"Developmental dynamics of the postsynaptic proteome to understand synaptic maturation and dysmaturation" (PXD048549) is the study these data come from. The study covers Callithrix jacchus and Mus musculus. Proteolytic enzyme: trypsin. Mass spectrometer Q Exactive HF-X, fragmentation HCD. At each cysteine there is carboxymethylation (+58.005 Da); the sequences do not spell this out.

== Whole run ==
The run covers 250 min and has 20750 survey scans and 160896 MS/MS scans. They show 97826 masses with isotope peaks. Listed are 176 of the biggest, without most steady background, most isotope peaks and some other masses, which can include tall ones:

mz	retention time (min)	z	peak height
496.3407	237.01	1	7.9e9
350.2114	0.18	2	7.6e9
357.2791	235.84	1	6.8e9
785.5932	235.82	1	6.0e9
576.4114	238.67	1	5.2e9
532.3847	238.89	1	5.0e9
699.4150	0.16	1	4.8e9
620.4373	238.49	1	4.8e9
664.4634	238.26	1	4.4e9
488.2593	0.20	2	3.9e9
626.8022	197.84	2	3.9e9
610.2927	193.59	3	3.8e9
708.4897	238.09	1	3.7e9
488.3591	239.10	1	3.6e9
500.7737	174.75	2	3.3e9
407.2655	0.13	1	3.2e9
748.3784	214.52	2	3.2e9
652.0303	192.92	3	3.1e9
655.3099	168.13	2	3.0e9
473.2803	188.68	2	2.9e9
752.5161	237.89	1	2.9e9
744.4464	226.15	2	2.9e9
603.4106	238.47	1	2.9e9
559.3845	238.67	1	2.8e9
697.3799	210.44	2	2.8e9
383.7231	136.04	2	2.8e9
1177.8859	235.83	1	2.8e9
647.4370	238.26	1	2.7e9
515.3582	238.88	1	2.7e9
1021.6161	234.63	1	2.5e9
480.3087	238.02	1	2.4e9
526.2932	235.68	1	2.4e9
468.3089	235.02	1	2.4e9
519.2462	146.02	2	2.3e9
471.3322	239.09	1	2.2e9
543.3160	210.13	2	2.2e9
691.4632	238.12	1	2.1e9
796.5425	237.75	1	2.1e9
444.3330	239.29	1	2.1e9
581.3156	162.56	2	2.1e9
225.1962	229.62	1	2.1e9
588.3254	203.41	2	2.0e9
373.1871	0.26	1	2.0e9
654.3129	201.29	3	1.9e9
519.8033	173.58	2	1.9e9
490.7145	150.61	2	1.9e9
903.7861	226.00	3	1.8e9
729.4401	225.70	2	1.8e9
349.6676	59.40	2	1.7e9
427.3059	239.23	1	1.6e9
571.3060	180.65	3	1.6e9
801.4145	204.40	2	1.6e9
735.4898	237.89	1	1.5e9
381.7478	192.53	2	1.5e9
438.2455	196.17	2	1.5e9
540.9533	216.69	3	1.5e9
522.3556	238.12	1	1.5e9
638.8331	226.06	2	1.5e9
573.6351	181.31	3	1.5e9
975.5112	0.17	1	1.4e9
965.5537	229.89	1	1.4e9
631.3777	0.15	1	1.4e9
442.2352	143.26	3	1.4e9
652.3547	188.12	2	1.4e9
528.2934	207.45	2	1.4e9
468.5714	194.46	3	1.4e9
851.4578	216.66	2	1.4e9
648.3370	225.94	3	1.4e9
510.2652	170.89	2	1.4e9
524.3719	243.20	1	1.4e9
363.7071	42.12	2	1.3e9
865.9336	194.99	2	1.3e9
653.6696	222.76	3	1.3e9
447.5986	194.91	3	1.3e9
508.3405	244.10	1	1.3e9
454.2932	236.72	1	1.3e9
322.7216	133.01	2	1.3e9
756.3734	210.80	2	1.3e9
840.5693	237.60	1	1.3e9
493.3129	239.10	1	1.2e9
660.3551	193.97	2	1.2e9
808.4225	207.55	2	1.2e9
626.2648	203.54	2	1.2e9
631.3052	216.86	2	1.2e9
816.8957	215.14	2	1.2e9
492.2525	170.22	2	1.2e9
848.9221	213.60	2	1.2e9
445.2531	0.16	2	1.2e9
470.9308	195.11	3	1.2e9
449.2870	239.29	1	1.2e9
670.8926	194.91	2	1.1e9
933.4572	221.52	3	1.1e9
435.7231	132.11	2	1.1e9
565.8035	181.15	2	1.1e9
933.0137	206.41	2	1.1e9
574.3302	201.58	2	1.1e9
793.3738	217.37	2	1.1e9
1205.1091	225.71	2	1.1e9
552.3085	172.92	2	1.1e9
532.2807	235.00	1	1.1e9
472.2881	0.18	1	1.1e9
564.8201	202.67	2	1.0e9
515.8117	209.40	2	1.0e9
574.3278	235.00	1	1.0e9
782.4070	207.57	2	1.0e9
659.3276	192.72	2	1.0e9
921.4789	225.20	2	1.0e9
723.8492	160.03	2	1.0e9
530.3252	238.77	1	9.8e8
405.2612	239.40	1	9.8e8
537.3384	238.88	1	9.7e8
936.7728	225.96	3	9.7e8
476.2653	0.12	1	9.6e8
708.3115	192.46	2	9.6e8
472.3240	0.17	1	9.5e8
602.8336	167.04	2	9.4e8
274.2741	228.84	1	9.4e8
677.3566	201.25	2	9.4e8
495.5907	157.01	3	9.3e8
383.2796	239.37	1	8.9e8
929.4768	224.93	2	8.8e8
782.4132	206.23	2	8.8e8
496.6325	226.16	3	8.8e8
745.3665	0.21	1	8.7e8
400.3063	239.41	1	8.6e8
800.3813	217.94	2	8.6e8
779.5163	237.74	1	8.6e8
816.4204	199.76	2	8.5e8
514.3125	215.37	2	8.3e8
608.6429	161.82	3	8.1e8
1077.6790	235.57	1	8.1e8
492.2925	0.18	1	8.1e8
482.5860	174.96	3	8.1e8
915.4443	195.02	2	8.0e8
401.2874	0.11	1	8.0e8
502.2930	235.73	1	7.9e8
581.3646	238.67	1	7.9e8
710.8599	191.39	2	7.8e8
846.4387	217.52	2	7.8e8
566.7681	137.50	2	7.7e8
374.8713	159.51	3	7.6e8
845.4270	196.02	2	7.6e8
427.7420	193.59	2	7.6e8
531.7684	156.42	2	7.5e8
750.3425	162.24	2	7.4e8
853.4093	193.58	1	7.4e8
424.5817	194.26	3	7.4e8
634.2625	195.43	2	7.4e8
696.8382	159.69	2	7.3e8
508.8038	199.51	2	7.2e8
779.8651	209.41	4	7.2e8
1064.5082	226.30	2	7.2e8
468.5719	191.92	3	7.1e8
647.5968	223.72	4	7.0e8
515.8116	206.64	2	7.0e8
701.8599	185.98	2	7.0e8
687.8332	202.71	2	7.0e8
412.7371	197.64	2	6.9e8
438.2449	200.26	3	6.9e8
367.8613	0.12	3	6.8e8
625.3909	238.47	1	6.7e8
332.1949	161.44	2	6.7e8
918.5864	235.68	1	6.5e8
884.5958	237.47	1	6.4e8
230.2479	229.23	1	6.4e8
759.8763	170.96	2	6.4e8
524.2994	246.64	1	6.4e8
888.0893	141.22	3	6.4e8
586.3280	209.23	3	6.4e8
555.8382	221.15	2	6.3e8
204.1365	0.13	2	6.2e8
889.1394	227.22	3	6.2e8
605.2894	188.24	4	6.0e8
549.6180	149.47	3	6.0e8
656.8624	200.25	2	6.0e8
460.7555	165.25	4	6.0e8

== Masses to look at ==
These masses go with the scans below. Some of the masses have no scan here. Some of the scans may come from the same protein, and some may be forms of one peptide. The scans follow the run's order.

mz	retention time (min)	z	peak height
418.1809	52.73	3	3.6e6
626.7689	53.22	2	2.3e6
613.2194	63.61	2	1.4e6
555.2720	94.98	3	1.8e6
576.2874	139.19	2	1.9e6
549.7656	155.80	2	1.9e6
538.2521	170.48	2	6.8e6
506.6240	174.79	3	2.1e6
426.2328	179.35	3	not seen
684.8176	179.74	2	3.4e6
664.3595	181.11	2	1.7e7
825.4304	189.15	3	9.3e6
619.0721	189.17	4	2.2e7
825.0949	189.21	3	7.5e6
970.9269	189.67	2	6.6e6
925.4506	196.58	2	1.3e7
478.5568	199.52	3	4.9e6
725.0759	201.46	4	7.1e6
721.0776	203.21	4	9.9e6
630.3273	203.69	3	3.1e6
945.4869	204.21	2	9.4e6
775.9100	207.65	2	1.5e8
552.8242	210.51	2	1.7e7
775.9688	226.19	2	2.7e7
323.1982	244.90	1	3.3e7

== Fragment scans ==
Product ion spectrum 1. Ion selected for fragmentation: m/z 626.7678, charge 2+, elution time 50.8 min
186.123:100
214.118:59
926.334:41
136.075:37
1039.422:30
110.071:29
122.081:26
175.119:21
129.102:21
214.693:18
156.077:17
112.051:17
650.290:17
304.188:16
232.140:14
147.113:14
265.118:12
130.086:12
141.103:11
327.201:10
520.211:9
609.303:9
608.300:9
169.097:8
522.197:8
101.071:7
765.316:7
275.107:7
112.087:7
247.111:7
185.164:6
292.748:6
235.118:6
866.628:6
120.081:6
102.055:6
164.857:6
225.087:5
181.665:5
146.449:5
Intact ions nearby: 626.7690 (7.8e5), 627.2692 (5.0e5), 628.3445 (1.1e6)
Fragment annotation: y1 +R at 175.119, y2 +G at 232.140, y4 +CE at 522.197, y5 +K at 650.290, y6 +D at 765.316, y7 +C at 926.334, y8 +I at 1039.422, y8²⁺ at 520.211, b2 +NV at 214.118, b3 +I at 327.201, a2 at 186.123, int IC-CO at 247.111, int IC at 275.107, Imm-E at 102.055, Imm-R-NH3 at 112.087
Proposed sequence: NVICDKCEGR
Chance of being right: 99%

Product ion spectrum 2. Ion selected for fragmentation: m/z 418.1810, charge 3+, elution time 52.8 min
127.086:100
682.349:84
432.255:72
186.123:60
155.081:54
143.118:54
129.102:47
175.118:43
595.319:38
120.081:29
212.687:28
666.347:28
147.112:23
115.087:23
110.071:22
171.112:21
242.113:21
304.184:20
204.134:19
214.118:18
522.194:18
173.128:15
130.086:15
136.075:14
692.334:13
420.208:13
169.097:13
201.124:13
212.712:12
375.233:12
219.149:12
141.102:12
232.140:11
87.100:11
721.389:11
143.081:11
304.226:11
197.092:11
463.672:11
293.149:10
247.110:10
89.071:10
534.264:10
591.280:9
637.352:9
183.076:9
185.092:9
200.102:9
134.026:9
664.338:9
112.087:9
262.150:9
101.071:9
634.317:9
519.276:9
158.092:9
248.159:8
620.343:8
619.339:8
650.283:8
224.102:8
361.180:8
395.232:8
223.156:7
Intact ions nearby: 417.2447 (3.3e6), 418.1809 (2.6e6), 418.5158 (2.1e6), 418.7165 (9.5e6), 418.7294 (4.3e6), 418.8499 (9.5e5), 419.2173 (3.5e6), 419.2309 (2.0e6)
The same neutral mass as scan 1, at another charge, but 2 min later. Recurring here: that scan's b2, y1, y2, y4 and y5.
Fragment annotation: y1 +R at 175.118, y2 +G at 232.140, y3 +E at 361.180, y4 +C at 522.194, y5 +K at 650.283, y7²⁺ +CD at 463.672, b2 +NV at 214.118, y1-NH3 at 158.092, b2-NH3 at 197.092, a2 at 186.123, Imm-R-NH3 at 112.087
Proposed sequence: NVICDKCEGR
Chance of being right: 99%
Probable co-eluting peptide: GPSYGLSR [z=2] - b2 at 155.081, b3 at 242.113, y2 at 262.150, y3 at 375.233, y4 at 432.255, y5 at 595.319, y6 at 682.349

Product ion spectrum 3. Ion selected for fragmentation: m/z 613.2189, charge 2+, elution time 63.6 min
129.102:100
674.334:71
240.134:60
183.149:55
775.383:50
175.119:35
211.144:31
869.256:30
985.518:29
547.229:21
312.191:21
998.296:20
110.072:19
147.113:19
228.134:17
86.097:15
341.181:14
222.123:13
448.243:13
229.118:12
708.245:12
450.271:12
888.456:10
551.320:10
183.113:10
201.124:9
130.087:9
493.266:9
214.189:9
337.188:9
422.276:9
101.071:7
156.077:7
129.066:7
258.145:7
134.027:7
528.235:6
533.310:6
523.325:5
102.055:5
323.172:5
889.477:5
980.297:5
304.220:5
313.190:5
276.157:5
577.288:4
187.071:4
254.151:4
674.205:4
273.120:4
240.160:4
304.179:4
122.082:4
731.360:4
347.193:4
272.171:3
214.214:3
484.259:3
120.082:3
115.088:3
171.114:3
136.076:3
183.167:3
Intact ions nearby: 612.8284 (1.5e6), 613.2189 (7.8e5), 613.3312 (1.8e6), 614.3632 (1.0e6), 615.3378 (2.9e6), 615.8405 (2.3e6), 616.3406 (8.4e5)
Fragment annotation: y1 +R at 175.119, y4 +PNC at 547.229, y5 +C at 708.245, y6 +C at 869.256, y7 +E at 998.296, b2 +GA at 129.066, b3 +V at 228.134, y7-H2O at 980.297, a2 at 101.071, Imm-E at 102.055
Proposed sequence: GAVECCPNCR
Chance of being right: 99%

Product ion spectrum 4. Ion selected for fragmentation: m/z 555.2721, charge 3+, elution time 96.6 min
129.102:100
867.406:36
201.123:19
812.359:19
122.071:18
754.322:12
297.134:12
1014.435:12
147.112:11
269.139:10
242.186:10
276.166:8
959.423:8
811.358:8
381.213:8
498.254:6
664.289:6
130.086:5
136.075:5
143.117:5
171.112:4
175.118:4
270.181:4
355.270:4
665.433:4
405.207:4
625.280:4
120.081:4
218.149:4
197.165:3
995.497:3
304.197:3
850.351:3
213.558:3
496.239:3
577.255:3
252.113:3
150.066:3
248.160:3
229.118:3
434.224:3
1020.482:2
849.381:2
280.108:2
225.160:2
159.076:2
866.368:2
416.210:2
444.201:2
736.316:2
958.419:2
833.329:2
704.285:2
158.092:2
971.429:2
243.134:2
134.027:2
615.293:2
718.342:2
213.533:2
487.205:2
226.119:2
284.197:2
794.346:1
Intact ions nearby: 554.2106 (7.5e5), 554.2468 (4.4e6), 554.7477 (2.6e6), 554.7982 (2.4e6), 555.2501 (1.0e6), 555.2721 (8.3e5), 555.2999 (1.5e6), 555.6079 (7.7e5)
Fragment annotation: none
Proposed sequence: unknown

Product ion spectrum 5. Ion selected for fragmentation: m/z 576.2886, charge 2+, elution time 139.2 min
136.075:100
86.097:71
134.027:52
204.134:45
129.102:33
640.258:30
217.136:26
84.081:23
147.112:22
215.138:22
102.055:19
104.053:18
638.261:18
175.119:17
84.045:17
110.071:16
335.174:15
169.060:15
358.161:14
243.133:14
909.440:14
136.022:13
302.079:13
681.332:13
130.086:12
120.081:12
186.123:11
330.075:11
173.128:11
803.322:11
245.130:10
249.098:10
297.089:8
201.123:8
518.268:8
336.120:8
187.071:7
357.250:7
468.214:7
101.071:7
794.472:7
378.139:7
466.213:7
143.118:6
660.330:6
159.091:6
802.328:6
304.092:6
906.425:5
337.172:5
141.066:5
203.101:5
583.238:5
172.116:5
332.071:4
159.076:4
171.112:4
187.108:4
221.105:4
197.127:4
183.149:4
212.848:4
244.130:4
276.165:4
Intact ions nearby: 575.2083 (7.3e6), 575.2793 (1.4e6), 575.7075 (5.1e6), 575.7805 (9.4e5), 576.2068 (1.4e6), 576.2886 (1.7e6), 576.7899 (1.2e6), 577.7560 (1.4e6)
Fragment annotation: y1 +R at 175.119, y2 +T at 276.165, y5 +NGA at 518.268, y6 +Y at 681.332, y8 +DL at 909.440, b2 +LE at 243.133, b3 +D at 358.161, a2 at 215.138, Imm-E-H2O at 84.045, Imm-L/I at 86.097, Imm-E at 102.055, Imm-Y at 136.075
Proposed sequence: LEDLYNGATR
Chance of being right: 80%

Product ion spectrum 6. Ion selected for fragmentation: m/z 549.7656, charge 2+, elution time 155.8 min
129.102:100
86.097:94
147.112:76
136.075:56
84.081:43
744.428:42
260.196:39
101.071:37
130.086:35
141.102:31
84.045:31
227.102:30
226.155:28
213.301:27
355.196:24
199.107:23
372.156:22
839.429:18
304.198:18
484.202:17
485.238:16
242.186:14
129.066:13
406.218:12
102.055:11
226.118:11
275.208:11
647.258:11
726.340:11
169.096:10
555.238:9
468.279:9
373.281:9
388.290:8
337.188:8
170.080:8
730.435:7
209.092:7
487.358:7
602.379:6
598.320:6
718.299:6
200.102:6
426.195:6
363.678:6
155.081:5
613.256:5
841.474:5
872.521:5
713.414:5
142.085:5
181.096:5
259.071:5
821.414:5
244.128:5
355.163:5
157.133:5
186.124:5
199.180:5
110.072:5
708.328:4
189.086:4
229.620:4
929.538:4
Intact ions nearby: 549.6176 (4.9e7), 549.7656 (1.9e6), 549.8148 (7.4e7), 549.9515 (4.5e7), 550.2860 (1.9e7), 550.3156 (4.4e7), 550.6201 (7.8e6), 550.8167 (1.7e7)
Fragment annotation: y1 +K at 147.112, b3 +QEP at 355.163, b4 +E at 484.202, b5 +E at 613.256, b6 +L at 726.340, y1-H2O at 129.102, y1-NH3 at 130.086, y3-H2O at 355.196, y4-H2O at 468.279, y5-NH3 at 598.320, b6-H2O at 708.328, a1 at 101.071, Imm-E-H2O at 84.045, Imm-K-NH3 at 84.081, Imm-L/I at 86.097, Imm-E at 102.055
Proposed sequence: QEPEELPEK
Chance of being right: 25%

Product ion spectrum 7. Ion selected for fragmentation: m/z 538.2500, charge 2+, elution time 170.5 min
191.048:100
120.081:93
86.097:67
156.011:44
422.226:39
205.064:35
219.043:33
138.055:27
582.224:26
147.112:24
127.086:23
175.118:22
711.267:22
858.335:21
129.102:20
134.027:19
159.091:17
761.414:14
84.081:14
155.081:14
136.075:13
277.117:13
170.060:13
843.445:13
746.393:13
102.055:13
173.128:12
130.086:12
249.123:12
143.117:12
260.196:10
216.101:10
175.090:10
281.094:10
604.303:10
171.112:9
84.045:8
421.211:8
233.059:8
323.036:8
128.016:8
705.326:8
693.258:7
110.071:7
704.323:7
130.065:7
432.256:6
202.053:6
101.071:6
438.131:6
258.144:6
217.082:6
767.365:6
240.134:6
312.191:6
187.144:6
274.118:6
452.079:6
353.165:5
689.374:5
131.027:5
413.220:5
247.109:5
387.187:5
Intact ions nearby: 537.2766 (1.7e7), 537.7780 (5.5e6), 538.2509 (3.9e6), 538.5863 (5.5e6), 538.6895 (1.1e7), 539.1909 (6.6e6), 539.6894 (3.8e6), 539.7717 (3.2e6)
Fragment annotation: y1 +R at 175.118, y5 at 689.374, y6 +G at 746.393, y7 +P at 843.445, y7²⁺ at 422.226, b2 +AC at 233.059, y7-H2O²⁺ at 413.220, a2 at 205.064, Imm-Q-NH3 at 84.045, Imm-L/I at 86.097, Imm-Q at 101.071, Imm-W at 159.091
Proposed sequence: ACPGSQWLR
Chance of being right: 50%
Other contenders: ACPGLTYHR (confidence 5%)

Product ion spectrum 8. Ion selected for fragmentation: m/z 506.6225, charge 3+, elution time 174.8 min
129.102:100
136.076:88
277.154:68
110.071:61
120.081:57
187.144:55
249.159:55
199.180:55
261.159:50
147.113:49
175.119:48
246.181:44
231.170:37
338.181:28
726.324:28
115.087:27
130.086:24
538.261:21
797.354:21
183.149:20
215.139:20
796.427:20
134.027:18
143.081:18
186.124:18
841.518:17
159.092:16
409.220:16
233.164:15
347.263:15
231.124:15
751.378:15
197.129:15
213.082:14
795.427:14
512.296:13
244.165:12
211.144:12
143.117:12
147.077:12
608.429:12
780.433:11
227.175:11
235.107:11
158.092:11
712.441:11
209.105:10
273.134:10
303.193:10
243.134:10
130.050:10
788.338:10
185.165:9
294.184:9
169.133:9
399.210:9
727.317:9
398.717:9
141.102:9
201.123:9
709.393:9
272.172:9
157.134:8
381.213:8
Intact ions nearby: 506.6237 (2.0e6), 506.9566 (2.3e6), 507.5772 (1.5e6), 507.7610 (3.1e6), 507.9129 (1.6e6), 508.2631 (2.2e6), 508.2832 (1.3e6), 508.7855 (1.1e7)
Fragment annotation: y1 +R at 175.119, y3 +FS at 409.220, y4 +E at 538.261, y6 +GM at 726.324, y7 +A at 797.354, b5 at 608.429, y1-NH3 at 158.092, Imm-F at 120.081
Proposed sequence: IKRPIIAGMEFSR
Chance of being right: 90%

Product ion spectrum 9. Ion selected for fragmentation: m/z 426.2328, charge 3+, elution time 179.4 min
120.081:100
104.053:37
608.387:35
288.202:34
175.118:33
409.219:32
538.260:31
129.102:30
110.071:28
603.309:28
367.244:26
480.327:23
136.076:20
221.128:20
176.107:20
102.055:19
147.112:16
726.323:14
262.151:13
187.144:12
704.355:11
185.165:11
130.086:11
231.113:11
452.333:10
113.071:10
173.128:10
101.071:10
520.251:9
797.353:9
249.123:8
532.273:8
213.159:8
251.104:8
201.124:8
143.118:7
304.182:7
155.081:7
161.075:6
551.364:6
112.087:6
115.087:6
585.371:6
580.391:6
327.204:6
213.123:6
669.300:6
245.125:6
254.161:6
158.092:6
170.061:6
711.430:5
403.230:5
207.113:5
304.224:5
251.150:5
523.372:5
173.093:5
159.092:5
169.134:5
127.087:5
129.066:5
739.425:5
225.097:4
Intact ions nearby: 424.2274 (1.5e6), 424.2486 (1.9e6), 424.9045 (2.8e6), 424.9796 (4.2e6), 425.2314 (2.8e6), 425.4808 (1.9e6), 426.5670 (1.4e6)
Against scan 8, the neutral mass is about 241.17 Da lighter. Recurring here: that scan's y1, y3, y4, y6 and y7.
Fragment annotation: y1 +R at 175.118, y2 +S at 262.151, y3 +F at 409.219, y4 +E at 538.260, y5 +M at 669.300, y6 +G at 726.323, y7 +A at 797.353, b2 +RP at 254.161, b3 +I at 367.244, b4 +I at 480.327, b5 +A at 551.364, b6 +G at 608.387, b7 +M at 739.425, y1-NH3 at 158.092, y2-NH3 at 245.125, y4-H2O at 520.251, a4 at 452.333, a5 at 523.372, a6 at 580.391, a7 at 711.430, int AG-CO at 101.071, int AG at 129.066, Imm-E at 102.055, Imm-M at 104.053, Imm-R-NH3 at 112.087, Imm-F at 120.081
Proposed sequence: RPIIAGMEFSR
Chance of being right: 99%

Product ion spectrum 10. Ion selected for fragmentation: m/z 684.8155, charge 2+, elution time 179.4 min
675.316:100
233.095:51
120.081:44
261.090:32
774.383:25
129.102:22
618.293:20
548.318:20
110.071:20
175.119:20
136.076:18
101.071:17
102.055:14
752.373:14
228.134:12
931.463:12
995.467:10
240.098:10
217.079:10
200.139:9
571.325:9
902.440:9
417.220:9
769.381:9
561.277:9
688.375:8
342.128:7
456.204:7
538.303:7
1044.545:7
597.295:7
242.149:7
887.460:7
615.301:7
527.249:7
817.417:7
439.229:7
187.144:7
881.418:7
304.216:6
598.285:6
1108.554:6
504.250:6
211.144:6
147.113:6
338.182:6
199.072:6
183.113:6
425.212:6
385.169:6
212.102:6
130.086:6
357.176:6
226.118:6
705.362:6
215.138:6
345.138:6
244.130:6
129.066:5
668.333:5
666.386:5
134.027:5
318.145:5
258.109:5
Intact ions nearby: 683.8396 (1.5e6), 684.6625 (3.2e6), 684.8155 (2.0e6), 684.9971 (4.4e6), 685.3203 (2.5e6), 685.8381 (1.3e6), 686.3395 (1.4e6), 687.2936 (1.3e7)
Fragment annotation: y1 +R at 175.119, y2 +Y at 338.182, y4 +PI at 548.318, y6 +GM[Oxidation] at 752.373, y7 +E at 881.418, y8 +N at 995.467, y9 +L at 1108.554, b2 +CV at 261.090, y6-CH4SO at 688.375, y7-CH4SO at 817.417, y8-CH4SO at 931.463, y9-CH4SO at 1044.545, a1 at 134.027, a2 at 233.095, int LNE at 357.176, Imm-E at 102.055, Imm-Y at 136.076
Proposed sequence: CVLNEGM[Oxidation]PIYR
Chance of being right: 99%
Probable co-eluting peptide: QTTAAAAATFSEQVGGGSGGAGR [z=3] - y5 at 417.220, y6 at 504.250, y7 at 561.277, y8 at 618.293, y9 at 675.316, y10 at 774.383, y11 at 902.440

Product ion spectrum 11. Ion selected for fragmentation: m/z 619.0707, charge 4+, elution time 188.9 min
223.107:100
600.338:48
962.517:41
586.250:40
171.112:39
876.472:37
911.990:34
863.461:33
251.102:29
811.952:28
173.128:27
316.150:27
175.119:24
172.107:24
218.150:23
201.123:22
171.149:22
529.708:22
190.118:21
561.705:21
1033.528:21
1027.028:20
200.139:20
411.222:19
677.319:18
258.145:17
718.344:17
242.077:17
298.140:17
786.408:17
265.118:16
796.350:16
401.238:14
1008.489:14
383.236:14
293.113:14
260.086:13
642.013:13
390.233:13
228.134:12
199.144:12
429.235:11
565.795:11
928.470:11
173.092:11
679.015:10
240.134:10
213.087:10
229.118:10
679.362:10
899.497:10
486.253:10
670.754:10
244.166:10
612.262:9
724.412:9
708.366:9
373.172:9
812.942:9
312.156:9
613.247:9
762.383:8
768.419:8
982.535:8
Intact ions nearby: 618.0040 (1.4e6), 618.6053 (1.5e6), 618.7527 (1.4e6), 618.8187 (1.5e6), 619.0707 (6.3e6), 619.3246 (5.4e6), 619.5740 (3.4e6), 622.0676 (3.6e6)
Fragment annotation: y2 +AK at 218.150, y7 at 786.408, y8 +L at 899.497, y15²⁺ at 811.952, y16²⁺ +E at 876.472, y17²⁺ +A at 911.990, y18²⁺ +T at 962.517, y18³⁺ at 642.013, y19²⁺ +E at 1027.028, b2 +GL at 171.112, b3 +S at 258.145, y2-H2O at 200.139, y2-NH3 at 201.123, b3-H2O at 240.134, b18-H2O²⁺ at 928.470, int PEA at 298.140, int ESV at 316.150
Proposed sequence: GLSYETAESVRPVGQLADRPEAK
Chance of being right: 99%

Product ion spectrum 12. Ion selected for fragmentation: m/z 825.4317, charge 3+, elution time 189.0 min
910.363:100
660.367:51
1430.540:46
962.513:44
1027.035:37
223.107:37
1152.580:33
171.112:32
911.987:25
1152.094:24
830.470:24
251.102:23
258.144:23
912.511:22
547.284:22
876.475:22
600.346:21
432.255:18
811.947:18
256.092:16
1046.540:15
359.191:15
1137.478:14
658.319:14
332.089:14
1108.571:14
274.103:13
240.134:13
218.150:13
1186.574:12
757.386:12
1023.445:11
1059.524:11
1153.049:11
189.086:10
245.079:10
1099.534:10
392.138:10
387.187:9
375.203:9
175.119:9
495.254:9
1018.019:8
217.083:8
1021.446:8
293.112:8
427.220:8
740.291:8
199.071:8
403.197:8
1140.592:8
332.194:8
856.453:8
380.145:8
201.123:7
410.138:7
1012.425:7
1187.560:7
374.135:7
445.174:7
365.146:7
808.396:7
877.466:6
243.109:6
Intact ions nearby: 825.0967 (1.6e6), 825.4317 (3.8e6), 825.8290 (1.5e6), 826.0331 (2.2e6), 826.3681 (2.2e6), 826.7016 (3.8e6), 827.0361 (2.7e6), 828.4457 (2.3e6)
Fragment annotation: y2 +AK at 218.150, y5 +RPE at 600.346, y15²⁺ at 811.947, y16²⁺ +E at 876.475, y17²⁺ +A at 911.987, y18²⁺ +T at 962.513, y19²⁺ +E at 1027.035, y20²⁺ +Y at 1108.571, y21²⁺ +S at 1152.094, b2 +GL at 171.112, b3 +S at 258.144, y2-NH3 at 201.123, y4-NH3 at 427.220, y19-H2O²⁺ at 1018.019, b3-H2O at 240.134, b4-H2O at 403.197, int SYE at 380.145, int AESV at 387.187
Proposed sequence: GLSYETAESVRPVGQLADRPEAK via the M+1 peak
Chance of being right: 90%

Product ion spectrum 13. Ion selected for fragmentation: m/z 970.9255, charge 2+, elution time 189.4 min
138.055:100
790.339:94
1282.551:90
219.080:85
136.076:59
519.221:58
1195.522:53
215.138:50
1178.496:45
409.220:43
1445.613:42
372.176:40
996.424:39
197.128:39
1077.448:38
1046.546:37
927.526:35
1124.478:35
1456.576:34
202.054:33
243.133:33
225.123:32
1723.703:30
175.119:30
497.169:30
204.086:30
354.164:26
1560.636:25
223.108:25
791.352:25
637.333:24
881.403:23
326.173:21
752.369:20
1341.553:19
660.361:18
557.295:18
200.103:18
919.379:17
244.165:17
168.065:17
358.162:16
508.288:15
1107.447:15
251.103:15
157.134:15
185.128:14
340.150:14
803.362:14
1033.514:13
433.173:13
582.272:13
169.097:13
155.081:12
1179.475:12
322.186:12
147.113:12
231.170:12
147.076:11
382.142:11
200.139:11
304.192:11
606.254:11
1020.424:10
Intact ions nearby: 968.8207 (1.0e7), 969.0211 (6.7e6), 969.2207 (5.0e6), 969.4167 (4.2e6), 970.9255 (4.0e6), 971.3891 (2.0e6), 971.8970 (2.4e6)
Fragment annotation: y1 +K at 147.113, y4 +PCN at 519.221, y5 +S at 606.254, y7 +PS at 790.339, y8 +E at 919.379, y9 +T at 1020.424, y10 +G at 1077.448, y11 +T at 1178.496, y12 +Y at 1341.553, y13 +D at 1456.576, b2 +EI at 243.133, b3 +E at 372.176, b2-H2O at 225.123, b3-H2O at 354.164, b5-H2O at 582.272, a2 at 215.138, int EID-H2O at 340.150, int EID at 358.162, Imm-Y at 136.076
Proposed sequence: EIEIDYTGTEPSSPCNK
Chance of being right: 99%

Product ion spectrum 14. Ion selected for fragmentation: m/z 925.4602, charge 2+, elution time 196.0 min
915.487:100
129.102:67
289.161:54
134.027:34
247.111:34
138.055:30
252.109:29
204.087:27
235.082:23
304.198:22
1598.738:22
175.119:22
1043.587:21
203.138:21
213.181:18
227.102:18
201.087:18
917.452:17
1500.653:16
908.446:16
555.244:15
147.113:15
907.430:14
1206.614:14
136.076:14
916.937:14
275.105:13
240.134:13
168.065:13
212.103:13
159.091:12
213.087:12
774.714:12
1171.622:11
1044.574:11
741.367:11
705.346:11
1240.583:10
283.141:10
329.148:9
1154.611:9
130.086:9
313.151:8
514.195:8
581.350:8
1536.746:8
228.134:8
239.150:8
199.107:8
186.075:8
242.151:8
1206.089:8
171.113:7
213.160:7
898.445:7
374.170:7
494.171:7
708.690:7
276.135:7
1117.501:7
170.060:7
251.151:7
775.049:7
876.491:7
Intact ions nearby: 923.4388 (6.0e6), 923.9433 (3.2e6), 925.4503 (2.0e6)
Fragment annotation: y1 +R at 175.119, y2 +N at 289.161, y6 at 705.346, y8 +PI at 915.487, y9 +K at 1043.587, y13 at 1536.746, b2 +EA at 201.087, y10-NH3 at 1154.611, b5-H2O at 514.195, precursor-NH3²⁺ at 916.937, int CGFQ at 494.171
Proposed sequence: EALCGFQKPISTLDNR
Chance of being right: 99%

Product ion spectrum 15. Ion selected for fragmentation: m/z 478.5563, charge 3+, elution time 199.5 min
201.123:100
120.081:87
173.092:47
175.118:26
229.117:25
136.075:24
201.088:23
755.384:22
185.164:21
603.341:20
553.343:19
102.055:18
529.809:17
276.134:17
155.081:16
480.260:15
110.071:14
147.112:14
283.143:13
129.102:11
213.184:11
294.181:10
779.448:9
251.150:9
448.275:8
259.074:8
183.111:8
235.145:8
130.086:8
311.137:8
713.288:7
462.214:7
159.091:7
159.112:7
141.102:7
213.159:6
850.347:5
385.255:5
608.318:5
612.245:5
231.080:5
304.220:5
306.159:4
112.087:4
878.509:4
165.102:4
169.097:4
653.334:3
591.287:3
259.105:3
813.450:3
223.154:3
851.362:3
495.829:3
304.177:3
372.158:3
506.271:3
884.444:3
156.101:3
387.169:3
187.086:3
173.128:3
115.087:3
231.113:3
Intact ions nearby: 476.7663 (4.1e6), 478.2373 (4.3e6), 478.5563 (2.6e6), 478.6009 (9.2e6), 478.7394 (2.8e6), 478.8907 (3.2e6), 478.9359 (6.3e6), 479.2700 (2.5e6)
Fragment annotation: y1 +R at 175.118, y4 +FCE at 612.245, y5 +T at 713.288, y6 +H at 850.347, b2 +VL at 213.159, a2 at 185.164, int LPC at 372.158, Imm-E at 102.055, Imm-H at 110.071, Imm-R-NH3 at 112.087, Imm-F at 120.081
Proposed sequence: VLPCLHTFCER
Chance of being right: 99%

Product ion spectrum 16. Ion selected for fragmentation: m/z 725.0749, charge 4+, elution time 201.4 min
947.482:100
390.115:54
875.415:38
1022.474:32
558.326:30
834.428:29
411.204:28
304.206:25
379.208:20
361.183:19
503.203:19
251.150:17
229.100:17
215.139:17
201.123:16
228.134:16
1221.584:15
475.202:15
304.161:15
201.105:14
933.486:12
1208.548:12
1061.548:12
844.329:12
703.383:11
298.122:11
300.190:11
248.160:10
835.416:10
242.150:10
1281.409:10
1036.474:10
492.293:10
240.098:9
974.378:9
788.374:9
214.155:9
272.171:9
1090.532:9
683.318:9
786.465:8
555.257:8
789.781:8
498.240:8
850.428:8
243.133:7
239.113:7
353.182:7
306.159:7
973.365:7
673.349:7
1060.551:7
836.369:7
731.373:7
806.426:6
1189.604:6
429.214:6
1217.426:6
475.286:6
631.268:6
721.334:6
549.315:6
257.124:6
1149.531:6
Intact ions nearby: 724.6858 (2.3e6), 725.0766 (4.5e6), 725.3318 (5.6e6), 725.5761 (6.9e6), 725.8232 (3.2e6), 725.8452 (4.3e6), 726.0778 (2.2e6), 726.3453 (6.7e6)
Fragment annotation: y2 +ER at 304.161, y3 +G at 361.183, y4 +H at 498.240, y5 +G at 555.257, y6 +Q at 683.318, y7 +C at 844.329, y8 +E at 973.365, y10 +CM[Oxidation] at 1281.409, b2 +IH at 251.150, b3 +Q at 379.208, b4 +I at 492.293, b5 +G at 549.315, b7 +PG at 703.383, b8 +M at 834.428, b9 +V at 933.486, b10 +Q at 1061.548, b11 +Q at 1189.604, y10-CH4SO at 1217.426, y13-NH3²⁺ at 789.781, y16-NH3²⁺ at 974.378, a8 at 806.426
Proposed sequence: IHQIGPGMVQQIQSVCM[Oxidation]ECQGHGER
Chance of being right: 99%

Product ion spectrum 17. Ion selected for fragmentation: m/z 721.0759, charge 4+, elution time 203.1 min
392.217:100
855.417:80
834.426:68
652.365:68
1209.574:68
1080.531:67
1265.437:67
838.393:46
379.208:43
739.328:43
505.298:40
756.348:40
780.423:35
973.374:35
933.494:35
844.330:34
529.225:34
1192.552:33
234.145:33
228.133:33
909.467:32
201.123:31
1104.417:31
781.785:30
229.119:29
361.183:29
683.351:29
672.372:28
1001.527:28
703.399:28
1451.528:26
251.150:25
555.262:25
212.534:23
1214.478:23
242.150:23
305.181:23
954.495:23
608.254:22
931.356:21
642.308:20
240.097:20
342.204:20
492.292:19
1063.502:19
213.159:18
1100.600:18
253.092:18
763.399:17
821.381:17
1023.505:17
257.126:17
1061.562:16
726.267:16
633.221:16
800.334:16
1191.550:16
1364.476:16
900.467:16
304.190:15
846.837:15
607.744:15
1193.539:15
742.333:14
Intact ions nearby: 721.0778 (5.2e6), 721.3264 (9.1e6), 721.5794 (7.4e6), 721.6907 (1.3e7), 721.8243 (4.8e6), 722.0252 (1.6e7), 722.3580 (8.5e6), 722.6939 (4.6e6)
Relative to scan 16, this peptide measures about 16.00 Da lighter. The peaks in common include that scan's b7, b8, b9, b10, y3, y5, y7 and y8. Shifted by that mass: that scan's y10 to 1265.437.
Fragment annotation: y3 +GER at 361.183, y5 +GH at 555.262, y7 +CQ at 844.330, y8 +E at 973.374, y9 +M at 1104.417, y10 +C at 1265.437, y10²⁺ at 633.221, y11 +V at 1364.476, y12 +S at 1451.528, y12²⁺ at 726.267, y14²⁺ +IQ at 846.837, b2 +IH at 251.150, b3 +Q at 379.208, b4 +I at 492.292, b7 +GPG at 703.399, b8 +M at 834.426, b9 +V at 933.494, b10 +Q at 1061.562, y13-NH3²⁺ at 781.785
Proposed sequence: IHQIGPGMVQQIQSVCMECQGHGER
Chance of being right: 99%

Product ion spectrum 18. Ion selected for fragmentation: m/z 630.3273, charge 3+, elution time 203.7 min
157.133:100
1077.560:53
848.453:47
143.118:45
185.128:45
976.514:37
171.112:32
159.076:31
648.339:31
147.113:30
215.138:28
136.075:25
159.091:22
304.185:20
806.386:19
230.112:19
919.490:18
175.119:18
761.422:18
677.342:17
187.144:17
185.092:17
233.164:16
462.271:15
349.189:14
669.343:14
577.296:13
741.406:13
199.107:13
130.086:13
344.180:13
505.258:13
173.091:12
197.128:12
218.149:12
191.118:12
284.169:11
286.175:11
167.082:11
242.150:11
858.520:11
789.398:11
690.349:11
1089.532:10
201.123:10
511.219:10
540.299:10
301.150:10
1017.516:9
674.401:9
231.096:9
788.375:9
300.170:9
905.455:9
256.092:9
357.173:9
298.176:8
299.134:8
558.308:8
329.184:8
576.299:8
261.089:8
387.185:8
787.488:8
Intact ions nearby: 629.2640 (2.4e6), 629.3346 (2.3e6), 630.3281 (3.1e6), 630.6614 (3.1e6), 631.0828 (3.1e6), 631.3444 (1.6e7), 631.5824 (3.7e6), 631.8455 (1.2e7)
Fragment annotation: y1 +K at 147.113, y4 +TQE at 505.258, y5 +A at 576.299, y6 +T at 677.342, y7 +E at 806.386, y8 +V at 905.455, y10 +PS at 1089.532, b2 +IT at 215.138, b5 +LTE at 558.308, y1-NH3 at 130.086, y3-NH3 at 387.185, y7-H2O at 788.375, b2-H2O at 197.128, b5-H2O at 540.299, a2 at 187.144
Proposed sequence: ITLTEIEPSVETATQEK
Chance of being right: 99%

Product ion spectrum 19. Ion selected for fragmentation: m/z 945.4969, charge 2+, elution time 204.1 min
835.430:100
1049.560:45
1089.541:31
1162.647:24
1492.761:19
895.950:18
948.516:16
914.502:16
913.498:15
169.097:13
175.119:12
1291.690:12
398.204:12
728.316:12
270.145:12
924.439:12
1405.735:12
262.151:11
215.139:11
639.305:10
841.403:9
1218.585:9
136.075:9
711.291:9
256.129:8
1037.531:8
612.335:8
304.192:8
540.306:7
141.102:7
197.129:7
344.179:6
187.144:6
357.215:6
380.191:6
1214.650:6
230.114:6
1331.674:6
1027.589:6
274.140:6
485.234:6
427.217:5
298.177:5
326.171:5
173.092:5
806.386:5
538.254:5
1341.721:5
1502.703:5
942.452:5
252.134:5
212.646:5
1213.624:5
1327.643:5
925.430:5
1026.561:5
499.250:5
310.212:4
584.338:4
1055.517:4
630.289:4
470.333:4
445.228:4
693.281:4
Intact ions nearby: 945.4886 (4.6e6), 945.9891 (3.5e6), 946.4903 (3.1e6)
Fragment annotation: y7 at 806.386, y10 +PSV at 1089.541, y11 +E at 1218.585, y12 +I at 1331.674, b2 +IT at 215.139, b2-H2O at 197.129, b3-H2O at 310.212, b5-H2O at 540.306, a2 at 187.144
Proposed sequence: ITLTEIEPSVETATQEK via the M+1 peak
Chance of being right: 90%

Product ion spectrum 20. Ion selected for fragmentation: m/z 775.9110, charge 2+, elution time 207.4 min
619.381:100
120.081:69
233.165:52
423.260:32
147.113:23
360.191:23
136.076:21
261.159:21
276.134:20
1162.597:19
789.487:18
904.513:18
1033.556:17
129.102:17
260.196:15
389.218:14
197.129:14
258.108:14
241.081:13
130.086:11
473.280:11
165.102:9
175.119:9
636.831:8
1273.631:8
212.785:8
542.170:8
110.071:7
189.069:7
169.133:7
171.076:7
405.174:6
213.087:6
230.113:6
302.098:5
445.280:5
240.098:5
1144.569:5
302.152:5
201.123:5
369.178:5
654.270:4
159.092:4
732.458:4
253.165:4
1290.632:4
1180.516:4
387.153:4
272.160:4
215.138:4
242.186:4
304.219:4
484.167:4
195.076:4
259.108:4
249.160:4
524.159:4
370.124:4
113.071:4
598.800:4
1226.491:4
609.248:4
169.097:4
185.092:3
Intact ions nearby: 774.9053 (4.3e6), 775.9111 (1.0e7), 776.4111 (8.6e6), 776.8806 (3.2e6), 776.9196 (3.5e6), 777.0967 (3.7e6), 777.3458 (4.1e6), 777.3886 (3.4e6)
Fragment annotation: y1 +K at 147.113, y2 +L at 260.196, y3 +Y at 423.260, y5 +PV at 619.381, y6 +I at 732.458, y7 +G at 789.487, y8 +D at 904.513, y9 +E at 1033.556, y10 +E at 1162.597, b2 +LF at 261.159, b3 +Q at 389.218, y1-H2O at 129.102, y1-NH3 at 130.086, y2-H2O at 242.186, y11-H2O²⁺ at 636.831, a2 at 233.165, int PV-CO at 169.133, int PV at 197.129, int QE-CO at 230.113, int QE-H2O at 240.098, int QE at 258.108, int FQ at 276.134, int EDG at 302.098, int PVY at 360.191, int QEE at 387.153, int FQE at 405.174, Imm-F at 120.081, Imm-Y at 136.076
Proposed sequence: LFQEEDGIPVYLK
Chance of being right: 99%

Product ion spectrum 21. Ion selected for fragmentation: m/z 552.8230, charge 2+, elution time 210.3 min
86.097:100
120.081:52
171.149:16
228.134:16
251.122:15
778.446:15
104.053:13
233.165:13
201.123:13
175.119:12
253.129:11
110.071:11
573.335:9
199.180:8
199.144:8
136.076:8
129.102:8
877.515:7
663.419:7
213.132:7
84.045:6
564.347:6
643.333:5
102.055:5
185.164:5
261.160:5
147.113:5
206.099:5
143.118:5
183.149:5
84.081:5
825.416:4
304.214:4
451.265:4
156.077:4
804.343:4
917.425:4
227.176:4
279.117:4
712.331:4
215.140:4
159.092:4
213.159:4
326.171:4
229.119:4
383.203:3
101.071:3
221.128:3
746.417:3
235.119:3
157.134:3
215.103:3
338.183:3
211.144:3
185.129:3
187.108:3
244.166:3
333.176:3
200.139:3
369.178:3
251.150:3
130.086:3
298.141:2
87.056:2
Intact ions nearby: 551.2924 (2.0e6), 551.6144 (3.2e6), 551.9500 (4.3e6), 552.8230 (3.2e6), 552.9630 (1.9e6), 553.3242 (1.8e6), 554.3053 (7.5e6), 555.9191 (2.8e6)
Fragment annotation: y1 +R at 175.119, y2 +Y at 338.183, y3 +L at 451.265, y4 +I at 564.347, y5 +V at 663.419, y6 +D at 778.446, y7 +V at 877.515, b3 +GGI at 228.134, a2 at 87.056, a3 at 200.139, Imm-L/I at 86.097, Imm-Y at 136.076
Proposed sequence: GGIVDVILYR
Chance of being right: 99%

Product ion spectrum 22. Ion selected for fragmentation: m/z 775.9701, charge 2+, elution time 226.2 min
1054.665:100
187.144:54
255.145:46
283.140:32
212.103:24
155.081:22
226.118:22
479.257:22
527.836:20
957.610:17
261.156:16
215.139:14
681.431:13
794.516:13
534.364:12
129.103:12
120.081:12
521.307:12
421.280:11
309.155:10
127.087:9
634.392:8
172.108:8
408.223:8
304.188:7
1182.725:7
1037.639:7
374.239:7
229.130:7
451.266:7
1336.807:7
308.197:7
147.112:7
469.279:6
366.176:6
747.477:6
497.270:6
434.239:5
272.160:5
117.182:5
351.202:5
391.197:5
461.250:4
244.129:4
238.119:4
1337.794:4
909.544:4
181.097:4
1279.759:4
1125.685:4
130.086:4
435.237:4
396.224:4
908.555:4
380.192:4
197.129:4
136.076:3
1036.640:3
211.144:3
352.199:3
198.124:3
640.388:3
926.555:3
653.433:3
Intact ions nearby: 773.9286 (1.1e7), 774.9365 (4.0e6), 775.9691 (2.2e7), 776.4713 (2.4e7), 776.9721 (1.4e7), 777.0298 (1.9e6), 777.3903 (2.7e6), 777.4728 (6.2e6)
Fragment annotation: y1 +K at 147.112, y2 +N at 261.156, y3 +L at 374.239, y4 +F at 521.307, y5 +L at 634.392, y6 +L at 747.477, y8 +PL at 957.610, y9 +P at 1054.665, y9²⁺ at 527.836, y11 +GA at 1182.725, y12 +P at 1279.759, y12²⁺ at 640.388, y13 +G at 1336.807, b2 +TL at 215.139, b3 +G at 272.160, b6 +PGA at 497.270, y1-H2O at 129.103, y1-NH3 at 130.086, y2-NH3 at 244.129, y9-NH3 at 1037.639, b2-H2O at 197.129, b4-H2O at 351.202, b5-H2O at 408.223, b6-H2O at 479.257, a2 at 187.144, a6 at 469.279, int GP-CO at 127.087, int GP at 155.081, int PL at 211.144, int GPG at 212.103, int PGA at 226.118, int GPGA at 283.140, int PPL at 308.197, int PPLL at 421.280, int PPLLL at 534.364, int PPLLLF at 681.431, Imm-F at 120.081
Proposed sequence: TLGPGAPPLLLFLNK
Chance of being right: 99%

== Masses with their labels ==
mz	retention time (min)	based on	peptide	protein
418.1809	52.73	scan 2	NVICDKCEGR	Dnaja1
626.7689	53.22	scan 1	NVICDKCEGR	Dnaja1
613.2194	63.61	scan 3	GAVECCPNCR	Dnaja1
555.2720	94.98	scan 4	unassigned	-
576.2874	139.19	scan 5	LEDLYNGATR (uncertain)	Dnaja1, if the peptide is right
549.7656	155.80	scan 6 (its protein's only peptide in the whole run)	QEPEELPEK (only a guess)	Rad51ap2, if the peptide is right (rests on one peptide)
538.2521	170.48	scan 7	ACPGSQWLR (uncertain)	RTN1, if the peptide is right
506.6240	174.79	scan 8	IKRPIIAGMEFSR	S1PR1
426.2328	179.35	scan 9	RPIIAGMEFSR	S1PR1
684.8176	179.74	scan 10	CVLNEGM[Oxidation]PIYR	Dnaja1
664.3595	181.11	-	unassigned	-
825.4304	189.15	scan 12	GLSYETAESVRPVGQLADRPEAK via the M+1 peak	RTN1
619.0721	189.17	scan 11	GLSYETAESVRPVGQLADRPEAK	RTN1
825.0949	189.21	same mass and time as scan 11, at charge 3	GLSYETAESVRPVGQLADRPEAK	RTN1
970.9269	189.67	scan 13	EIEIDYTGTEPSSPCNK	TMEM30A
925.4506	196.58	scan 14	EALCGFQKPISTLDNR	Dnaja1
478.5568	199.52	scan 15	VLPCLHTFCER	TRIM2 (or a close relative)
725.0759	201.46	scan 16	IHQIGPGMVQQIQSVCM[Oxidation]ECQGHGER	Dnaja1
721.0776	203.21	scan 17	IHQIGPGMVQQIQSVCMECQGHGER	Dnaja1
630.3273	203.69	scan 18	ITLTEIEPSVETATQEK	RTN1
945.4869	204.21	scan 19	ITLTEIEPSVETATQEK via the M+1 peak	RTN1
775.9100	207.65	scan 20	LFQEEDGIPVYLK	TMEM30A
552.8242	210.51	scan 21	GGIVDVILYR	TMEM30A
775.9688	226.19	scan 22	TLGPGAPPLLLFLNK	RTN1
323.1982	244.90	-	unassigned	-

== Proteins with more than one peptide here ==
- Scans 1, 2, 3, 10, 14, 16 and 17: 5 peptides of DnaJ homolog subfamily A member 1 (Dnaja1, P63037, Mus musculus). These scans cover residues 131-140, 145-154, 162-186, 268-283 and 302-312 of its 397 residues. Scan 5 may belong here too.
- Scans 8 and 9: 2 peptides of Sphingosine 1-phosphate receptor 1 (S1PR1, F7HBI1). These scans cover residues 338-350 of its 380 residues.
- Scans 11, 12, 18, 19 and 22: 3 peptides of Reticulon (RTN1, F7I1P9). These scans cover residues 282-298, 364-386 and 571-585 of its 775 residues. Scan 7 may belong here too.
- Scans 13, 20 and 21: 3 peptides of Cell cycle control protein 50A (TMEM30A, A0A8I3W4I1). These scans cover residues 137-153 and 433-455 of its 482 residues.